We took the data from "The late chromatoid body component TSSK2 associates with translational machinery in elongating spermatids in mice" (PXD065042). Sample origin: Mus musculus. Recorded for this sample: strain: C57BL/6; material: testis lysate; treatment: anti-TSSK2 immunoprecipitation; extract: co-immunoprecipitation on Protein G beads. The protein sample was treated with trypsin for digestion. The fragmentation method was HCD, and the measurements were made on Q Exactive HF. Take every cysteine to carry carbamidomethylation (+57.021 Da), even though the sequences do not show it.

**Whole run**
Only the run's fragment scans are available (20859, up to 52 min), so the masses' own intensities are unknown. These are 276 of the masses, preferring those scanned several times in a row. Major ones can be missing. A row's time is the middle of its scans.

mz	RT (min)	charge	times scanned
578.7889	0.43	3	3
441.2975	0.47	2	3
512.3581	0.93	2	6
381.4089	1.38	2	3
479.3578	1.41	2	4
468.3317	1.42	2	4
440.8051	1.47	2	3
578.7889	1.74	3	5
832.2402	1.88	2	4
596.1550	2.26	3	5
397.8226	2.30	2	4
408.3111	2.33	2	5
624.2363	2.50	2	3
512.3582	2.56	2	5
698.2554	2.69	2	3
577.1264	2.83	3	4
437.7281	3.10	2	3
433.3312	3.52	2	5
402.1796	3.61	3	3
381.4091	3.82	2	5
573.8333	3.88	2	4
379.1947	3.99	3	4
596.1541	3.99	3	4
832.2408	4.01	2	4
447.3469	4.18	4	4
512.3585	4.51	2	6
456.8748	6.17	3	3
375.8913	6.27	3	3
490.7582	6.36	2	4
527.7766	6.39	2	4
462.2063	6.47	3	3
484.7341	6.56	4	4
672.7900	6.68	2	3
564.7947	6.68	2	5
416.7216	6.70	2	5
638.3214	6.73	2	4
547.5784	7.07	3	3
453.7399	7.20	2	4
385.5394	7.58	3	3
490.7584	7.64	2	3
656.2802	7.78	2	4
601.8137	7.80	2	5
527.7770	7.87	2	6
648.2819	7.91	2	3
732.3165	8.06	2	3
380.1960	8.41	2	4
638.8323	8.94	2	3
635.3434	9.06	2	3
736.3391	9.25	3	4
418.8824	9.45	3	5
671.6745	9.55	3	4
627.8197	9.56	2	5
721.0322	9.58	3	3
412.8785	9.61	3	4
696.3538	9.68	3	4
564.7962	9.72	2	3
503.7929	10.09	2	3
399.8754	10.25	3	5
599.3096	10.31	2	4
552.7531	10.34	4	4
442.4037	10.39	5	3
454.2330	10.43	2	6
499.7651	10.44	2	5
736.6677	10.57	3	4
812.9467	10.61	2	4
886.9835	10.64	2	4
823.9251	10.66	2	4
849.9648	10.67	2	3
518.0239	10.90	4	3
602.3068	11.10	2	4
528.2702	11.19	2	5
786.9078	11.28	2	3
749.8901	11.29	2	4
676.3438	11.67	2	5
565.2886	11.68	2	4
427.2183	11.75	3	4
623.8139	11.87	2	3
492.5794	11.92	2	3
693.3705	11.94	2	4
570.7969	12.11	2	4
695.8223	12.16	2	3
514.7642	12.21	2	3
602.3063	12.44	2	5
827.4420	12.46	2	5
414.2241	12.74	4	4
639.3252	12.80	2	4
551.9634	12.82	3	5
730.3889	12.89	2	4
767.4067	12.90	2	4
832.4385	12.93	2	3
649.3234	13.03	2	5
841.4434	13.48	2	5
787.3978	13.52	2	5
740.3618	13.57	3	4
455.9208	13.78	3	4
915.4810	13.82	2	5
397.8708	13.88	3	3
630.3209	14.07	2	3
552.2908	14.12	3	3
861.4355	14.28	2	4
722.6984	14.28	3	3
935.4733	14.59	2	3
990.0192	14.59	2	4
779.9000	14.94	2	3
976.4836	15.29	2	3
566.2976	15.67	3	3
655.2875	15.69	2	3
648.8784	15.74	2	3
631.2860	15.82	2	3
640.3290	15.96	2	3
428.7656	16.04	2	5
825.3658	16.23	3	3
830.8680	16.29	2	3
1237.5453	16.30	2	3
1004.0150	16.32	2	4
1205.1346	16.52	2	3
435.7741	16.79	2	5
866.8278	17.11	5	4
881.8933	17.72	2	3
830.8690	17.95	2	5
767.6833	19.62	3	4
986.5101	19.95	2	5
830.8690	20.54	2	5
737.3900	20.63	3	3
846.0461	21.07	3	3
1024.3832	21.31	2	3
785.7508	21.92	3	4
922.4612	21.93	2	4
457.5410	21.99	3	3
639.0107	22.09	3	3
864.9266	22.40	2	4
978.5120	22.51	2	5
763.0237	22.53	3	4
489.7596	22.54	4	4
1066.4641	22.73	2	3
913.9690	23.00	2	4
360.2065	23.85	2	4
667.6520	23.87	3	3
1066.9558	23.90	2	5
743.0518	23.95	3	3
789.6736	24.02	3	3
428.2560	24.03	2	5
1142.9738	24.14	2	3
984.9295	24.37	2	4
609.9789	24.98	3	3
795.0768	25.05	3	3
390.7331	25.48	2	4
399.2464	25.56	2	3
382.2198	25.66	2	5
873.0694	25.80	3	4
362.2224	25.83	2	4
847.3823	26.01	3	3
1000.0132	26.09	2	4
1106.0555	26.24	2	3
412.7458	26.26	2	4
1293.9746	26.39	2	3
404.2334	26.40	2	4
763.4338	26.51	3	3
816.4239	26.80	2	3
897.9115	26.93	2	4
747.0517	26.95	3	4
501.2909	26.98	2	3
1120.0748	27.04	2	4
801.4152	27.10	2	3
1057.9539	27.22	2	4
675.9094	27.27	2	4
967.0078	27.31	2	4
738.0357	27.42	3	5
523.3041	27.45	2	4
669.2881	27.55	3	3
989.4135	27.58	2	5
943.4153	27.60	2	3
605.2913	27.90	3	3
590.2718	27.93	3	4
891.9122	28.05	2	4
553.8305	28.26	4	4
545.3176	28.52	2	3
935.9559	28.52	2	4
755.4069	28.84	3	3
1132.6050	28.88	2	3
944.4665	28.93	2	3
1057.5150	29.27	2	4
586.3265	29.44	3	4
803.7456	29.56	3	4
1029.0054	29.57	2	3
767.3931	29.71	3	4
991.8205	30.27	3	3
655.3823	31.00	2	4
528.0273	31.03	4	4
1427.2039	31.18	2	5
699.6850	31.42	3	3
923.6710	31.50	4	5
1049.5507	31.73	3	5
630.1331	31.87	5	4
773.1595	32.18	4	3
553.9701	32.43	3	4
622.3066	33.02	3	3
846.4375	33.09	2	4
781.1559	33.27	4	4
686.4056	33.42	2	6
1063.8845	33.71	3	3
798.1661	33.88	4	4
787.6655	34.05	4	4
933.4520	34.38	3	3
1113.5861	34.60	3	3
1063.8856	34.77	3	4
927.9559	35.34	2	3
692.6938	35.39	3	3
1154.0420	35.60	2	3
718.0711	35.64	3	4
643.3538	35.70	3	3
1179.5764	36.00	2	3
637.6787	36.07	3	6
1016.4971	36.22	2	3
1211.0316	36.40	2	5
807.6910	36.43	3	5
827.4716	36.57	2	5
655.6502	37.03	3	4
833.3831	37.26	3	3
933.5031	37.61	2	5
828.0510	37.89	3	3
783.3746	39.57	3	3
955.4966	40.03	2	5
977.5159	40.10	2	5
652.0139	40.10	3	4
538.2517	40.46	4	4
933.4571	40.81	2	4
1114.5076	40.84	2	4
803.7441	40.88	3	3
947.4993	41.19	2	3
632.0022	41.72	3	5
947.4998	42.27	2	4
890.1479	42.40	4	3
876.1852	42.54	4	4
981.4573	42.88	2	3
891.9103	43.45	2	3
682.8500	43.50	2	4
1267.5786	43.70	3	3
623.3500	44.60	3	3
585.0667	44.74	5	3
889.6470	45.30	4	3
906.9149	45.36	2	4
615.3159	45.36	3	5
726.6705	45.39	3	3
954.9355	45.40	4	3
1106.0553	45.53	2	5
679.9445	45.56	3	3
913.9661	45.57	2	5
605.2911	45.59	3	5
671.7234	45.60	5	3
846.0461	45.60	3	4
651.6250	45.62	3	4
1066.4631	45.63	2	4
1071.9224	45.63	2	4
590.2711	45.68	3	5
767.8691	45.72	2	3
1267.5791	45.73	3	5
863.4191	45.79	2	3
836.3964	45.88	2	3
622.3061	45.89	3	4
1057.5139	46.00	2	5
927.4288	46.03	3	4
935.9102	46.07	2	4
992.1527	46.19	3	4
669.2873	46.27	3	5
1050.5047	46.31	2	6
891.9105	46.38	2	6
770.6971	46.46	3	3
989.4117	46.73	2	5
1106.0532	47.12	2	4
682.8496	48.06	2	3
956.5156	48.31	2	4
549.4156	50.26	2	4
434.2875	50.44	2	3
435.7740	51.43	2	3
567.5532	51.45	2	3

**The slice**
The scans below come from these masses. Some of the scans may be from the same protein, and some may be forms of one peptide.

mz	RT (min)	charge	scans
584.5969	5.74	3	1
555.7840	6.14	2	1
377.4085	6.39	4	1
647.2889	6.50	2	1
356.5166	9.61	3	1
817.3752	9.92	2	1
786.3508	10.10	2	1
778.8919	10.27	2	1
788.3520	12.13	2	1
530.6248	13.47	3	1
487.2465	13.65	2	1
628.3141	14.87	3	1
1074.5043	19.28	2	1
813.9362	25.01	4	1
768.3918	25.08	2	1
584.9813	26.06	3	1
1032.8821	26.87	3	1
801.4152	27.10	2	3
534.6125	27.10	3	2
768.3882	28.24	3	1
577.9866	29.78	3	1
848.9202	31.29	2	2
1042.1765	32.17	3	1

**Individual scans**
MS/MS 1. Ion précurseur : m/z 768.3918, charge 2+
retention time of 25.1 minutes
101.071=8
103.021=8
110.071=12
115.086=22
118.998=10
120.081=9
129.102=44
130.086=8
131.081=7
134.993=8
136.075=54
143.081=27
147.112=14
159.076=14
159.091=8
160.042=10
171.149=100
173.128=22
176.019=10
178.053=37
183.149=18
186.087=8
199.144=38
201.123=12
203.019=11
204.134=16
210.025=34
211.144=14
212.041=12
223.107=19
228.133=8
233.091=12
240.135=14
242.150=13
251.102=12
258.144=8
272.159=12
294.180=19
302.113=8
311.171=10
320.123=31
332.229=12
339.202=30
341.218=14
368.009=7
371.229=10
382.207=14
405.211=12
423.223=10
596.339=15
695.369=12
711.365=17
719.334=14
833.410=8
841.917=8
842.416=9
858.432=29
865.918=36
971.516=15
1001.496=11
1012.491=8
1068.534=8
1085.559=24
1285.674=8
Peptide candidates:
* YSSLNLFDTYKGK | 99%
Peak annotations:
Imm-F 120.081
y1-H2O 129.102
y1-NH3 130.086
Imm-Y 136.075
y1 147.112
y2 204.134
a2 223.107
b2-H2O 233.091
b2 251.102
b3-H2O 320.123
y3 332.229
int LNL 341.218
y5 596.339
y6 711.365
y7 858.432
y8 971.516
y9-NH3 1068.534
y9 1085.559
y11 1285.674

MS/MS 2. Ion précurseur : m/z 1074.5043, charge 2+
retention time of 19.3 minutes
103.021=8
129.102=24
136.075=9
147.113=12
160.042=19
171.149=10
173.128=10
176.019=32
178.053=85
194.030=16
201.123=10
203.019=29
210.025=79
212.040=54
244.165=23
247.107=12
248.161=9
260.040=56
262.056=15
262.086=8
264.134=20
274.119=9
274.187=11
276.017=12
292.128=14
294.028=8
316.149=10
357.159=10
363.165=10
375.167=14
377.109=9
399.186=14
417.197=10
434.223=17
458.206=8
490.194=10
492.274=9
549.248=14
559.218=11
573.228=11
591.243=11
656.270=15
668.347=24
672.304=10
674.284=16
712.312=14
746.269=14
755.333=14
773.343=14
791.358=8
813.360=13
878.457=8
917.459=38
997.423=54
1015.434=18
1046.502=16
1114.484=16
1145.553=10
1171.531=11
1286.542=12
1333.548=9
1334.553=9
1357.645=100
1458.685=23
Peptide candidates:
* TVDTCLTPDVEPSTSTAEPK | 99%
Peak annotations:
y1-H2O 129.102
y1 147.113
a2 173.128
b2 201.123
y2 244.165
b3 316.149
int TCL-H2O 357.159
int TCL 375.167
int DTC 377.109
b4-H2O 399.186
b4 417.197
int DTCL 490.194
b5-H2O 559.218
b6-H2O 672.304
b7-H2O 773.343
b7 791.358
y9 917.459
y10 1046.502
y13 1357.645
y14 1458.685

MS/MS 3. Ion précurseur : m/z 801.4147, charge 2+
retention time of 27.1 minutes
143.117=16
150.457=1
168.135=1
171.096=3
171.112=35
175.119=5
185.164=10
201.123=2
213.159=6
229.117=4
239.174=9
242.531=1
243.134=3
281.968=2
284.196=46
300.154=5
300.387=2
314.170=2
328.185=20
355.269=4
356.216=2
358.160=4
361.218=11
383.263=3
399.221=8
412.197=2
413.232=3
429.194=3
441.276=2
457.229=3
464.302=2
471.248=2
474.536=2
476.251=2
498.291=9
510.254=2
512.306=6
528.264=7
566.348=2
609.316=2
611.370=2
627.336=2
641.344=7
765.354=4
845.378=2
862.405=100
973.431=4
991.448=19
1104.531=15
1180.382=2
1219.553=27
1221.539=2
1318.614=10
Peptide candidates:
* AVLVDLEPGTMDSVR | 99%
Peak annotations:
a2 143.117
b2 171.112
y1 175.119
int VL-CO 185.164
int DL-CO 201.123
int VL 213.159
int DL 229.117
int LE 243.134
b3 284.196
int LVD 328.185
a4 355.269
int DLE 358.160
y3 361.218
b4 383.263
int VDLE 457.229
b5 498.291
b6 611.370
y7 765.354
y8-NH3 845.378
y8 862.405
y9-H2O 973.431
y9 991.448
y10 1104.531
y11 1219.553

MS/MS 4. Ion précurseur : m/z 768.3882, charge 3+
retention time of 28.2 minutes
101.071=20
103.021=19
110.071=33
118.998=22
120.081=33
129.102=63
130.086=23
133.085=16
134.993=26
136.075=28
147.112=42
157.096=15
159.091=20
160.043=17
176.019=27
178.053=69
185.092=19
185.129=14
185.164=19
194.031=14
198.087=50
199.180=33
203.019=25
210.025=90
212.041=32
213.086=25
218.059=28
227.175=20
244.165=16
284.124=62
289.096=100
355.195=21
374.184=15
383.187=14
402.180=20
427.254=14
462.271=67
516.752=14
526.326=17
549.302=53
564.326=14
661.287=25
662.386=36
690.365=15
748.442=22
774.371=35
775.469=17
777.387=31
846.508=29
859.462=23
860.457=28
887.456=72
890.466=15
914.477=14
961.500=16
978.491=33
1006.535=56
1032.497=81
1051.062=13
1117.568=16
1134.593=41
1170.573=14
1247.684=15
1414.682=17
Peptide candidates:
* RVMNCLIPDAVPSTWTSEPK via the M+2 peak | 90%
Peak annotations:
b2-NH3++ 120.081
y1-H2O 129.102
y1-NH3 130.086
y1 147.112
Imm-W 159.091
y2 244.165
int PDA 284.124
y3-H2O 355.195
y6++ 374.184
y9++ 516.752
b5 661.287
b6 774.371
a7 859.462
b7 887.456
y9 1032.497
b10 1170.573
y13 1414.682

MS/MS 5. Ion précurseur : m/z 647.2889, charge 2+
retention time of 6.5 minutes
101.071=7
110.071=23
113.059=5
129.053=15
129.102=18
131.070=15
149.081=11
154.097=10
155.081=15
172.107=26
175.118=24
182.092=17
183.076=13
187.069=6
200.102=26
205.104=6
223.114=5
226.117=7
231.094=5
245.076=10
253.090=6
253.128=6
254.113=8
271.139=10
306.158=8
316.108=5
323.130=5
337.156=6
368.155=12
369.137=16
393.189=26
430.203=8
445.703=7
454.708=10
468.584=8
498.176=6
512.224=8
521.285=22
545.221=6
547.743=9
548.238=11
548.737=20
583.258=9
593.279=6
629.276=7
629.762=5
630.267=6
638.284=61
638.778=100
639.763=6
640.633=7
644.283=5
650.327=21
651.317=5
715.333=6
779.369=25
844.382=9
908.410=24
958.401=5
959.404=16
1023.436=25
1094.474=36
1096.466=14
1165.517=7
Peptide candidates:
* QAADEEEKSMR | 99%
Peak annotations:
a1 101.071
a2 172.107
y1 175.118
b2-H2O 182.092
b2-NH3 183.076
int AD 187.069
b2 200.102
int DE 245.076
b3-H2O 253.128
b3-NH3 254.113
b3 271.139
y2 306.158
b4-H2O 368.155
b4-NH3 369.137
y3 393.189
y7-H2O++ 445.703
y7++ 454.708
b5-NH3 498.176
y8++ 512.224
y4 521.285
y9++ 547.743
y10++ 583.258
precursor-H2O++ 638.284
precursor-NH3++ 638.778
y5 650.327
y6 779.369
y7 908.410
y8 1023.436
y9 1094.474
y10 1165.517

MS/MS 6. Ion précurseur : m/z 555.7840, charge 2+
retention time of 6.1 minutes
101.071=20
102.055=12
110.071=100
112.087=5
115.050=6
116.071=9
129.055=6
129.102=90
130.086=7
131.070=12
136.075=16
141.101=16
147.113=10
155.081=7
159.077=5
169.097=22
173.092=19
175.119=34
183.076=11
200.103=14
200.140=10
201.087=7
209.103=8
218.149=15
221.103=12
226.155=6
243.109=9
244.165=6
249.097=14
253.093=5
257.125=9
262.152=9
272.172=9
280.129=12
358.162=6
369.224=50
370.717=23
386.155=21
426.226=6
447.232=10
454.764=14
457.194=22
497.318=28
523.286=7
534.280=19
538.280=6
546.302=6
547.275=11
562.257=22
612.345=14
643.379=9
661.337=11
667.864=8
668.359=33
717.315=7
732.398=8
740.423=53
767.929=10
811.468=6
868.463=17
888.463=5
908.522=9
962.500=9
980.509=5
Peptide candidates:
* (carb)-AQQQDKPPR | 85%
Peak annotations:
Imm-Q 101.071
Imm-R-NH3 112.087
b1 115.050
y1 175.119
b2 243.109
y2 272.172
y3 369.224
y7-NH3++ 426.226
y4 497.318
precursor-NH3++ 547.275
y5 612.345
y7 868.463

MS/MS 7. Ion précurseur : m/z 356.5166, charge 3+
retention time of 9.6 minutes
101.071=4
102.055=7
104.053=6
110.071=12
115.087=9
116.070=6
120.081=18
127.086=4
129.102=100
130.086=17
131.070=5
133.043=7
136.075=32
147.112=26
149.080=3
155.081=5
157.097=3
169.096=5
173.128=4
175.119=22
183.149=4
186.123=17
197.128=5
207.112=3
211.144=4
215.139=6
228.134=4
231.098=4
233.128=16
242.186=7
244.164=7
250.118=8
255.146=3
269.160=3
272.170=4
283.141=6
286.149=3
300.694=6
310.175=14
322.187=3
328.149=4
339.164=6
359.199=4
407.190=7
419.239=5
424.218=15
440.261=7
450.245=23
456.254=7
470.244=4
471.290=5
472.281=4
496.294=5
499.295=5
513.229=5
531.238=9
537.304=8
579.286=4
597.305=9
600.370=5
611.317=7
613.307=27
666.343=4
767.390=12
Peptide candidates:
* KASEDYLNK | 75%
Peak annotations:
Imm-E 102.055
y1-H2O 129.102
y1-NH3 130.086
Imm-Y 136.075
y1 147.112
y4++ 269.160
b5-H2O 513.229
b5 531.238
y4 537.304

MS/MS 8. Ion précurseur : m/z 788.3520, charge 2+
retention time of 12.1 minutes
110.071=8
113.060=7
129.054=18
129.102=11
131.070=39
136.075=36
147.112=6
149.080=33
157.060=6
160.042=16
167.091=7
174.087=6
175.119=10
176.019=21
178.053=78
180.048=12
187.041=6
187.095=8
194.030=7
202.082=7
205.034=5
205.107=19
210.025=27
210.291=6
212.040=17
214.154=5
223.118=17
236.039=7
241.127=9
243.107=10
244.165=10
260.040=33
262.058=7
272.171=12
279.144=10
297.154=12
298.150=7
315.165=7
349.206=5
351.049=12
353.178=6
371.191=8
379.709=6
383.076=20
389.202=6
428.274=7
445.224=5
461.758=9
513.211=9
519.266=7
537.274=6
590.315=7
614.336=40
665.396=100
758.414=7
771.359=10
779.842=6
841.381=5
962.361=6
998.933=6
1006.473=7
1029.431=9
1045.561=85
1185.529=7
Peptide candidates:
* AGNMGVGMEDGERPR | 90%
Peak annotations:
y1 175.119
b3 243.107
y2 272.171
y3 428.274
b6-NH3 513.211
y5 614.336
precursor-NH3++ 779.842
y7-NH3 841.381
b10 962.361
y9-NH3 1029.431
y11-NH3 1185.529

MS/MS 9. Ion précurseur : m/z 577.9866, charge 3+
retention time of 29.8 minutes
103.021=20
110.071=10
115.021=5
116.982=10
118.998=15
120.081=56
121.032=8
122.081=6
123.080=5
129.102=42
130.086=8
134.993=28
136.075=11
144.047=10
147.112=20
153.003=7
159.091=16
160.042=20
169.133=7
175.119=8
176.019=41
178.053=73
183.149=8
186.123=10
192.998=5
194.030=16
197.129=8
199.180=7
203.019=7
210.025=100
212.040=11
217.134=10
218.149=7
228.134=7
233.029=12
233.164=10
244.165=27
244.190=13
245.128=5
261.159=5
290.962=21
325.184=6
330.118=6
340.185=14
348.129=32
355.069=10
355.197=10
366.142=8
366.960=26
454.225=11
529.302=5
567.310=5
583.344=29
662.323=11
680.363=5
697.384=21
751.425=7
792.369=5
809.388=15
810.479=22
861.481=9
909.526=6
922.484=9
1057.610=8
Peptide candidates:
* GKFSAGNFLINPLEPK | 99%
Peak annotations:
Imm-F 120.081
y1-H2O 129.102
y1-NH3 130.086
y1 147.112
b2 186.123
y2 244.165
int INP 325.184
int PLE 340.185
y3-H2O 355.197
y5 583.344
b7 662.323
y6 697.384
b8-NH3 792.369
b8 809.388
y7 810.479
b9 922.484

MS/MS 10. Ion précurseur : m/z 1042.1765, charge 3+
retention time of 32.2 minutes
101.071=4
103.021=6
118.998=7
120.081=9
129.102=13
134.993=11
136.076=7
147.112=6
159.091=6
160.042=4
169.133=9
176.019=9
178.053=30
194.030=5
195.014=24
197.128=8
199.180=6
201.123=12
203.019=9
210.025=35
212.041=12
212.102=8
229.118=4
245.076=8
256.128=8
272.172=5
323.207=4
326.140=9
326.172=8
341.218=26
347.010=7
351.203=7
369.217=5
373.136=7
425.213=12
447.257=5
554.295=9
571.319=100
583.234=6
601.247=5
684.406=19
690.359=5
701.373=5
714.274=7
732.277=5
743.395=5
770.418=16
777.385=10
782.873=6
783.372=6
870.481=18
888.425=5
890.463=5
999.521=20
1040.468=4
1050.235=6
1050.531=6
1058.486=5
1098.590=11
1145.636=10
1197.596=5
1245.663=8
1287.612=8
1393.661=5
Peptide candidates:
* EVDEQMLNVQNKNSSYFVEWIPNNVK | 90%
Peak annotations:
Imm-Q 101.071
Imm-F 120.081
y1-H2O 129.102
Imm-Y 136.076
y1 147.112
Imm-W 159.091
a2 201.123
int PN 212.102
b2 229.118
int DE 245.076
b3-H2O 326.140
int DEQ 373.136
int PNNV 425.213
y5-NH3 554.295
y5 571.319
b5-H2O 583.234
b5 601.247
y6 684.406
b6-H2O 714.274
b6 732.277
y13-NH3++ 783.372
y7 870.481
y8 999.521
b9-H2O 1040.468
b9 1058.486
y9 1098.590
y10 1245.663

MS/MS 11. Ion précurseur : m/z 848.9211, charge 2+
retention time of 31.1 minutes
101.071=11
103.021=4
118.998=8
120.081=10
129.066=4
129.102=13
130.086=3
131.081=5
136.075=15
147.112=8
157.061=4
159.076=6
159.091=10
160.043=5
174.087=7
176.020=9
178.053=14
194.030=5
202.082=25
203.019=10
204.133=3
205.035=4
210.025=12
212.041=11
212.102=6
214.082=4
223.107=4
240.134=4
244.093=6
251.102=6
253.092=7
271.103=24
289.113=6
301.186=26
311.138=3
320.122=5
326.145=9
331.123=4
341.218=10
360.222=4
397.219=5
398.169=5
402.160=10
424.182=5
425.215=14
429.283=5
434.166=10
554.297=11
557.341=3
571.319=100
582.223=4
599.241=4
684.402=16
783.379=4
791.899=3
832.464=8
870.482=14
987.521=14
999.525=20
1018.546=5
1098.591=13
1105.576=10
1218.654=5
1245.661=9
Compared with scan 10, the neutral mass is about 1427.68 Da lighter. Recurring here: scan 10's y1, y5, y6, y7, y8, y9 and y10.
Peptide candidates:
* NSSYFVEWIPNNVK | 99%
Peak annotations:
Imm-F 120.081
y1-H2O 129.102
y1-NH3 130.086
Imm-Y 136.075
y1 147.112
Imm-W 159.091
a2 174.087
b2 202.082
int PN 212.102
int SY-CO 223.107
int SY 251.102
b3-H2O 271.103
b3 289.113
int YF 311.138
int PNN 326.145
y3 360.222
int WIP 397.219
int SYF 398.169
int PNNV 425.215
b4-H2O 434.166
y5-NH3 554.297
y5 571.319
b5-NH3 582.223
b5 599.241
y6 684.402
y13-NH3++ 783.379
y13++ 791.899
y7 870.482
y8 999.525
y9 1098.591
y10 1245.661

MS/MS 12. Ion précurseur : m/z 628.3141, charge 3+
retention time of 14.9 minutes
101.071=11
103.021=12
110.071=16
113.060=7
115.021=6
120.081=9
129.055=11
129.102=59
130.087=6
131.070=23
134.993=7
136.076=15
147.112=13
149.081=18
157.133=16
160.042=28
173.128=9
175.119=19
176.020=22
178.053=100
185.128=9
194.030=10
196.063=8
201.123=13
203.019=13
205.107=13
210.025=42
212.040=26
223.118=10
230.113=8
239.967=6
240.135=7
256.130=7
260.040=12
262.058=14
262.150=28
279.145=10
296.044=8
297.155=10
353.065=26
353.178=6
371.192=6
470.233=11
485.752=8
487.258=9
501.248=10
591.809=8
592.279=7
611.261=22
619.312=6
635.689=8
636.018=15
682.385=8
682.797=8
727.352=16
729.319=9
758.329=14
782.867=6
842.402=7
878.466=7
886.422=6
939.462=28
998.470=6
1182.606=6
Peptide candidates:
* LSTQGSQELPLHNTDSR | 99%
Peak annotations:
Imm-Q 101.071
Imm-H 110.071
a2 173.128
y1 175.119
b2 201.123
y2 262.150
y8++ 470.233
b5 487.258
y13++ 727.352
y6 729.319
y14-NH3++ 782.867
y7 842.402
y8 939.462

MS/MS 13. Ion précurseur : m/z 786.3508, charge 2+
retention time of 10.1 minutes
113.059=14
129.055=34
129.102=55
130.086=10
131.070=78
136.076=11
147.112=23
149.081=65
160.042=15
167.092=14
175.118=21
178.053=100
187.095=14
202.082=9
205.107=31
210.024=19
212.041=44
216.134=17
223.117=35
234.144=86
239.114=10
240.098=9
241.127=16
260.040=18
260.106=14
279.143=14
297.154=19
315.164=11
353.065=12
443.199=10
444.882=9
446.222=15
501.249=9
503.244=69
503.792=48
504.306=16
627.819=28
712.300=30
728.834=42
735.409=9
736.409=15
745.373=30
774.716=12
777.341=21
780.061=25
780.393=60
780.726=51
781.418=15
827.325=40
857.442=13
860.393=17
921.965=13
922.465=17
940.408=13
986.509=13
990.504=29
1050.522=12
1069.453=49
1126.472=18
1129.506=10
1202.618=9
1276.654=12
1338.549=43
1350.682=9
Peptide candidates:
* DGGGRGPDDLEGPDSK | 99%
Peak annotations:
y1-H2O 129.102
y1-NH3 130.086
y1 147.112
a3 202.082
y2-H2O 216.134
y2 234.144
b5 443.199
y4 446.222
y5 503.244
b8 712.300
y15++ 728.834
y7 745.373
precursor-H2O++ 777.341
b9 827.325
y8 860.393
b10 940.408
b11 1069.453
b12 1126.472
y11 1129.506
b14 1338.549

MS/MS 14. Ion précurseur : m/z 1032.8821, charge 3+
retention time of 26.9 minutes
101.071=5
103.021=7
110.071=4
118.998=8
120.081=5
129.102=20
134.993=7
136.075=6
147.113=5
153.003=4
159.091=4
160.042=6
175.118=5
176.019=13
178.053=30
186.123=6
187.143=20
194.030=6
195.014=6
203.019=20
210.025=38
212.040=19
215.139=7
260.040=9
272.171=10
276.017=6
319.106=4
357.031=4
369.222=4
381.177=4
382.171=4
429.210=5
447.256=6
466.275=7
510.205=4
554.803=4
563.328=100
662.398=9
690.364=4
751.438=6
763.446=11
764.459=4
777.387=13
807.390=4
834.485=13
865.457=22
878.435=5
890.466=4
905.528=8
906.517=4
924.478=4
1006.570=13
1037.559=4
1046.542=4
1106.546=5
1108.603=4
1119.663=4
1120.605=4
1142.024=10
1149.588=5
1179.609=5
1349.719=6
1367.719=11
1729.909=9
Peptide candidates:
* GADGKPPSLTLAASTPGPEETLTAATVPPPPR | 99%
Peak annotations:
a2 101.071
y1 175.118
int GK 186.123
int LT-CO 187.143
int LT 215.139
y2 272.171
y3 369.222
int PGPE 381.177
b5 429.210
y4 466.275
b12++ 554.803
y5 563.328
y6 662.398
y7 763.446
y8 834.485
y17++ 865.457
y9 905.528
b10 924.478
y10 1006.570
b11 1037.559
b12 1108.603
y11 1119.663
y13 1349.719
b15 1367.719
y17 1729.909

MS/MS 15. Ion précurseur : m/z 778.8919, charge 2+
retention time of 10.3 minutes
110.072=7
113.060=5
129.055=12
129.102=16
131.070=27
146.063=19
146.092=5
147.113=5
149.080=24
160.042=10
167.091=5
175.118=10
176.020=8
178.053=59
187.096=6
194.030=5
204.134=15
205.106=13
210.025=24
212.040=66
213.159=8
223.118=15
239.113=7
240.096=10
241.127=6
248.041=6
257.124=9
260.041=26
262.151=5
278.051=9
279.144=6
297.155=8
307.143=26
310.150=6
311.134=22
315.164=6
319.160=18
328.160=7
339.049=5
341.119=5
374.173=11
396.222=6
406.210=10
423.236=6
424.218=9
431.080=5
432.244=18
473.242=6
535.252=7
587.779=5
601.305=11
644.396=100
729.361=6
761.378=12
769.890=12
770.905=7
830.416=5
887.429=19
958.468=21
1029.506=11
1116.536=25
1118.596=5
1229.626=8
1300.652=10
Peptide candidates:
* QQALSAAGTQGPANSR | 99%
Peak annotations:
y1 175.118
b2-H2O 239.113
b2-NH3 240.096
b2 257.124
y2 262.151
b3-H2O 310.150
b3-NH3 311.134
b3 328.160
b4-H2O 423.236
b4-NH3 424.218
y6 601.305
y7 729.361
precursor-H2O++ 769.890
y8 830.416
y9 887.429
y10 958.468
y11 1029.506
y12 1116.536
y13 1229.626
y14 1300.652

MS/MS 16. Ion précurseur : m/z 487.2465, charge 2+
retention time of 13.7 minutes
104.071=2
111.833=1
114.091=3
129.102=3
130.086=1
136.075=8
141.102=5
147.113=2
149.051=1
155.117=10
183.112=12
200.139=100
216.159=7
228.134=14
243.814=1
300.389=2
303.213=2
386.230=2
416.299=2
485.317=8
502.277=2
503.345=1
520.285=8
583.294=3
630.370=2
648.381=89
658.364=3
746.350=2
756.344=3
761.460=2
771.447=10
Peptide candidates: no confident match

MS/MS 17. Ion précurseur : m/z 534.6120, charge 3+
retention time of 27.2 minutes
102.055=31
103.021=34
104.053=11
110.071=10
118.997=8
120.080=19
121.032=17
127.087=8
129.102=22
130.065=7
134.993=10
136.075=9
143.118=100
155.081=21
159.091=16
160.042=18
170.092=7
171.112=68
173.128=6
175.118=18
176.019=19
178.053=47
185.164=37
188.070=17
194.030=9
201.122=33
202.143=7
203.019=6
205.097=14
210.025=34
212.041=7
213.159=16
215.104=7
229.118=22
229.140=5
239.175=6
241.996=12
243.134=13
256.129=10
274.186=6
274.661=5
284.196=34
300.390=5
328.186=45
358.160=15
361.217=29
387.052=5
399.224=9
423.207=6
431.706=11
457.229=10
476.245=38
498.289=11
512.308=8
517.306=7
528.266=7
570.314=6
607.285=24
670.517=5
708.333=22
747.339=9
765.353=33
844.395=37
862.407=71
Same neutral mass as scan 3, in a different charge state and at about the same time. The peaks in common include scan 3's b2, b3, b5, y1, y3, y7 and y8.
Peptide candidates:
* AVLVDLEPGTMDSVR | 99%
Peak annotations:
Imm-E 102.055
Imm-M 104.053
int PG-CO 127.087
a2 143.118
int PG 155.081
b2 171.112
y1 175.118
int VL-CO 185.164
int DL-CO 201.122
int VL 213.159
int VD 215.104
int DL 229.118
int LE 243.134
int PGT 256.129
y2 274.186
b3 284.196
int LVD 328.186
int DLE 358.160
y3 361.217
y8++ 431.706
int VDLE 457.229
y4 476.245
b5 498.289
y5 607.285
y6 708.333
y7-H2O 747.339
y7 765.353
y8-H2O 844.395
y8 862.407

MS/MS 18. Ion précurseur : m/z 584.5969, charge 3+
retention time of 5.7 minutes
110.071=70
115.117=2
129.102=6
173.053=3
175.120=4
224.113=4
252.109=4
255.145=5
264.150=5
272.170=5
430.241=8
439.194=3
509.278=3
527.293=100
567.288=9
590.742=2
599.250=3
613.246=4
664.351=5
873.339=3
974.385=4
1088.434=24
Peptide candidates:
* GDDGRGGGSGGTNHPSAPR | 90%
Peak annotations:
Imm-H 110.071
b2 173.053
y1 175.120
int NH-CO 224.113
int NH 252.109
y2-NH3 255.145
y5++ 264.150
y2 272.170
y4 430.241
y5-H2O 509.278
y5 527.293
b14++ 613.246
y6 664.351
b11 873.339
b12 974.385
b13 1088.434

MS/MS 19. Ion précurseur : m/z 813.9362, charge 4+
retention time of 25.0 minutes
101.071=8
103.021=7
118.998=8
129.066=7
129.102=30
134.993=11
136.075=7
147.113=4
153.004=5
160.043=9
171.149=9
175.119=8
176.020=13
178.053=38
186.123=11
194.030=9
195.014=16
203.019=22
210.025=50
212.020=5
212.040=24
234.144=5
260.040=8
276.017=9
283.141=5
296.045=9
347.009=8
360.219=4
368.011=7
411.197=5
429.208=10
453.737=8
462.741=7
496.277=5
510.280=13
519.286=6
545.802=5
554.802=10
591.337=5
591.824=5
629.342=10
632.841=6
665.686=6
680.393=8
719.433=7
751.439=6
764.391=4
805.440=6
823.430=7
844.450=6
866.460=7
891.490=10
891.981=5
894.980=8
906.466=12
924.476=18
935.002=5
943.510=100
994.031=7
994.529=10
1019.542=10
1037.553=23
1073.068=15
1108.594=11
Against scan 14, the neutral mass is about 156.09 Da heavier. Recurring here: scan 14's b5, b10, b11, b12, b12++ and y1. Moved by the same mass, divided by the ion's charge: that scan's y5 to 719.433 (y6 here), y17++ to 943.510 (y18++ here).
Peptide candidates:
* GADGKPPSLTLAASTPGPEETLTAATVPPPPRR | 90%
Peak annotations:
a2 101.071
b2 129.066
y1 175.119
int GK 186.123
y6++ 360.219
b5-H2O 411.197
b5 429.208
b10-H2O++ 453.737
b10++ 462.741
int PPSLT 496.277
b11-H2O++ 510.280
b11++ 519.286
b12-H2O++ 545.802
b12++ 554.802
y18+++ 629.342
y13-NH3++ 680.393
y6 719.433
b9 823.430
y17++ 894.980
b10-H2O 906.466
b10 924.476
y18-NH3++ 935.002
y18++ 943.510
y19++ 994.031
y19++ isotope 994.529
b11-H2O 1019.542
b11 1037.553
y21++ 1073.068
b12 1108.594

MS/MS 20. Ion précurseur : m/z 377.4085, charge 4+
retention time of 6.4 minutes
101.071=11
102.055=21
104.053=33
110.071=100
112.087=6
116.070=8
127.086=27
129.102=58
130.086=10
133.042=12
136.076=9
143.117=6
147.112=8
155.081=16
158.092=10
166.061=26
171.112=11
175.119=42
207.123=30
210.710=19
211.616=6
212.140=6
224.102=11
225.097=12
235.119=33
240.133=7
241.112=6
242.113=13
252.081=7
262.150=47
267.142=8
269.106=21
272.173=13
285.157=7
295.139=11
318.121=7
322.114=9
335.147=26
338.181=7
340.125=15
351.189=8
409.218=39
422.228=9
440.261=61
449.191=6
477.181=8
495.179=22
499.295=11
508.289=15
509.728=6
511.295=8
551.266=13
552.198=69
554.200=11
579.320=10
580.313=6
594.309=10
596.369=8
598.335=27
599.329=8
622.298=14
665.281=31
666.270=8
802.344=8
Peptide candidates:
* MHSDHPHIGCCR | 99%
Peak annotations:
Imm-M 104.053
Imm-H 110.071
Imm-R-NH3 112.087
Imm-C(cam) 133.042
y1-NH3 158.092
y1 175.119
a2 241.112
b2 269.106
y2-NH3 318.121
int HSD-H2O 322.114
y2 335.147
int HSD 340.125
int HSDH 477.181
y3 495.179
y4 552.198
y5 665.281
y6 802.344

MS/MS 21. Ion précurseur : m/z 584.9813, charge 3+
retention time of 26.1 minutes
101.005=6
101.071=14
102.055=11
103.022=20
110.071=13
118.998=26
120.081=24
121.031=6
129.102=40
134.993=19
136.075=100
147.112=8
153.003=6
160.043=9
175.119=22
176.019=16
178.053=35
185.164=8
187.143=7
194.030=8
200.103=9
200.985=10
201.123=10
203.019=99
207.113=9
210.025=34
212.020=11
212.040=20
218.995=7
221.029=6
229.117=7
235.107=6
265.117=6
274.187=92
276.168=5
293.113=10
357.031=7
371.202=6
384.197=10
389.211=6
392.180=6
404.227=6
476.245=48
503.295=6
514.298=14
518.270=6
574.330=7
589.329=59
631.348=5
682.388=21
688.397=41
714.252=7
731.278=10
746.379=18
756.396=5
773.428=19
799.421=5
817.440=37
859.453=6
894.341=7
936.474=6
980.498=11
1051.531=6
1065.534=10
Peptide candidates:
* FKQVAQAYEVLSDVR | 99%
Peak annotations:
Imm-Q 101.071
Imm-E 102.055
Imm-F 120.081
Imm-Y 136.075
y1 175.119
int AQ 200.103
int LS 201.123
int AY-CO 207.113
int EV 229.117
int AY 235.107
int YE-CO 265.117
y2 274.187
b2 276.168
int YE 293.113
y3-H2O 371.202
y3 389.211
int YEV 392.180
b3 404.227
y4 476.245
b4 503.295
b5 574.330
y5 589.329
y6 688.397
b7-NH3 756.396
b7 773.428
y7-H2O 799.421
y7 817.440
y8 980.498
y9 1051.531
b9 1065.534

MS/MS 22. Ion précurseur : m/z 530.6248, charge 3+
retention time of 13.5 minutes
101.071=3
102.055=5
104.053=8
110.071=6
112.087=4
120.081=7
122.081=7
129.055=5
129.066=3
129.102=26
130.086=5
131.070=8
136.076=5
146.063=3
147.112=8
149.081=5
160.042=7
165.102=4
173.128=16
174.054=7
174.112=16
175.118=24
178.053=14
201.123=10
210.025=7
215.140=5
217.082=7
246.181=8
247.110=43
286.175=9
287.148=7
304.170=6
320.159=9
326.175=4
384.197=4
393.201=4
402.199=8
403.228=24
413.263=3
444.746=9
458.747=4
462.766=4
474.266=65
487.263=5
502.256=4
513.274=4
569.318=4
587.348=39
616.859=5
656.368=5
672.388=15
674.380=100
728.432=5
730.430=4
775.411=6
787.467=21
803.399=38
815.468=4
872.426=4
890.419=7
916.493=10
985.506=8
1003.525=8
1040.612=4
Peptide candidates:
* RKQSSSEISLAVER | 99%
Peak annotations:
Imm-Q 101.071
Imm-E 102.055
Imm-R-NH3 112.087
int IS-CO 173.128
y1 175.118
int IS 201.123
int SE 217.082
b7-H2O++ 393.201
b7++ 402.199
y3 403.228
b3 413.263
b8++ 458.747
y4 474.266
b9++ 502.256
b5-H2O 569.318
y5 587.348
y6-H2O 656.368
y6 674.380
y7 787.467
b7 803.399
b8 916.493
b9-H2O 985.506
b9 1003.525

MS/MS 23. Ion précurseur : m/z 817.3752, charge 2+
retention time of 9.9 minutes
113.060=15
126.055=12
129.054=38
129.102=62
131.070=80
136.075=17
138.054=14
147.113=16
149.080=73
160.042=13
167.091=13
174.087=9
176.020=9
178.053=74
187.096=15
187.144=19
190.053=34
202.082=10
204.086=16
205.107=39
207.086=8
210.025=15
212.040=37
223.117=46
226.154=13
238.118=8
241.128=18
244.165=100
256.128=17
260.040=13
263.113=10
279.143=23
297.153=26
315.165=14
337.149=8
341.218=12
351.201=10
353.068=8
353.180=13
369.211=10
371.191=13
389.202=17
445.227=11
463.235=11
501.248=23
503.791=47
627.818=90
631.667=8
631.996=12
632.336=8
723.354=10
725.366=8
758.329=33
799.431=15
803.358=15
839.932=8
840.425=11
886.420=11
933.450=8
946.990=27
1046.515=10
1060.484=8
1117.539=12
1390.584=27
Peptide candidates:
* DGTGWASKQEQSDPK | 90%
Peak annotations:
y1-H2O 129.102
y1 147.113
y2-H2O 226.154
y2 244.165
b8 803.358
y9 1046.515
b10 1060.484
y10 1117.539
b13 1390.584

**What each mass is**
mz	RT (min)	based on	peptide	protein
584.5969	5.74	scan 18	GDDGRGGGSGGTNHPSAPR	Prrc2a
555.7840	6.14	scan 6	(carb)-AQQQDKPPR	Prrc2a
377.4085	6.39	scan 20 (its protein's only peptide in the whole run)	MHSDHPHIGCCR	Spata6 (rests on one peptide)
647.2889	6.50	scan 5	QAADEEEKSMR	Prrc2a
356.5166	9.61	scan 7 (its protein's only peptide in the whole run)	KASEDYLNK (uncertain)	Tssk4, if the peptide is right (rests on one peptide)
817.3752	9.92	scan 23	DGTGWASKQEQSDPK	Prrc2a
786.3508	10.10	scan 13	DGGGRGPDDLEGPDSK	Prrc2a
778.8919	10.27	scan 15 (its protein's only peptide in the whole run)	QQALSAAGTQGPANSR	Spata21 (rests on one peptide)
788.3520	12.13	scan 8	AGNMGVGMEDGERPR	Prrc2a
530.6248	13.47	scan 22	RKQSSSEISLAVER	Prrc2a
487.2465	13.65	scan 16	unknown	-
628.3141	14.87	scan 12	LSTQGSQELPLHNTDSR	Nt5c1b
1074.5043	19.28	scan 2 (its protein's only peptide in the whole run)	TVDTCLTPDVEPSTSTAEPK	Predicted gene 5941 (Q497P9) (rests on one peptide)
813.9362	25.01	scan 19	GADGKPPSLTLAASTPGPEETLTAATVPPPPRR	Prrc2a
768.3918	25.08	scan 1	YSSLNLFDTYKGK	Prrc2a
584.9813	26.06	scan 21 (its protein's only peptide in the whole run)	FKQVAQAYEVLSDVR	Dnajb3 (rests on one peptide)
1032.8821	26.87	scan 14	GADGKPPSLTLAASTPGPEETLTAATVPPPPR	Prrc2a
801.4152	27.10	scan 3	AVLVDLEPGTMDSVR	Tubb4b (or a close relative)
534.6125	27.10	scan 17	AVLVDLEPGTMDSVR	Tubb4b (or a close relative)
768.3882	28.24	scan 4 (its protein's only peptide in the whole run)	RVMNCLIPDAVPSTWTSEPK via the M+2 peak	Predicted gene 5941 (Q497P9) (rests on one peptide)
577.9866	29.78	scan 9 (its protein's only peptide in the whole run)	GKFSAGNFLINPLEPK	Srpk1 (rests on one peptide)
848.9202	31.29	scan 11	NSSYFVEWIPNNVK	Tubb4b (or a close relative)
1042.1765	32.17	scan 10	EVDEQMLNVQNKNSSYFVEWIPNNVK	Tubb4b (or a close relative)

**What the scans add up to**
- Scans 1, 5, 6, 8, 13, 14, 18, 19, 22 and 23: 10 peptides of Protein PRRC2A (Prrc2a, Q7TSC1). These scans cover residues 17-29, 82-96, 209-224, 451-464, 812-822, 1060-1078, 1222-1236, 1243-1251 and 1265-1297 of its 2158 residues.
- Scans 2 and 4: 2 peptides of Predicted gene 5941 (Gm5941, Q497P9). These scans cover residues 26-65 of its 117 residues.
- Scans 3, 10, 11 and 17: 3 peptides of Tubulin beta-4B chain (Tubb4b, P68372). These scans cover residues 63-77 and 325-350 of its 445 residues. Each could also come from a close relative.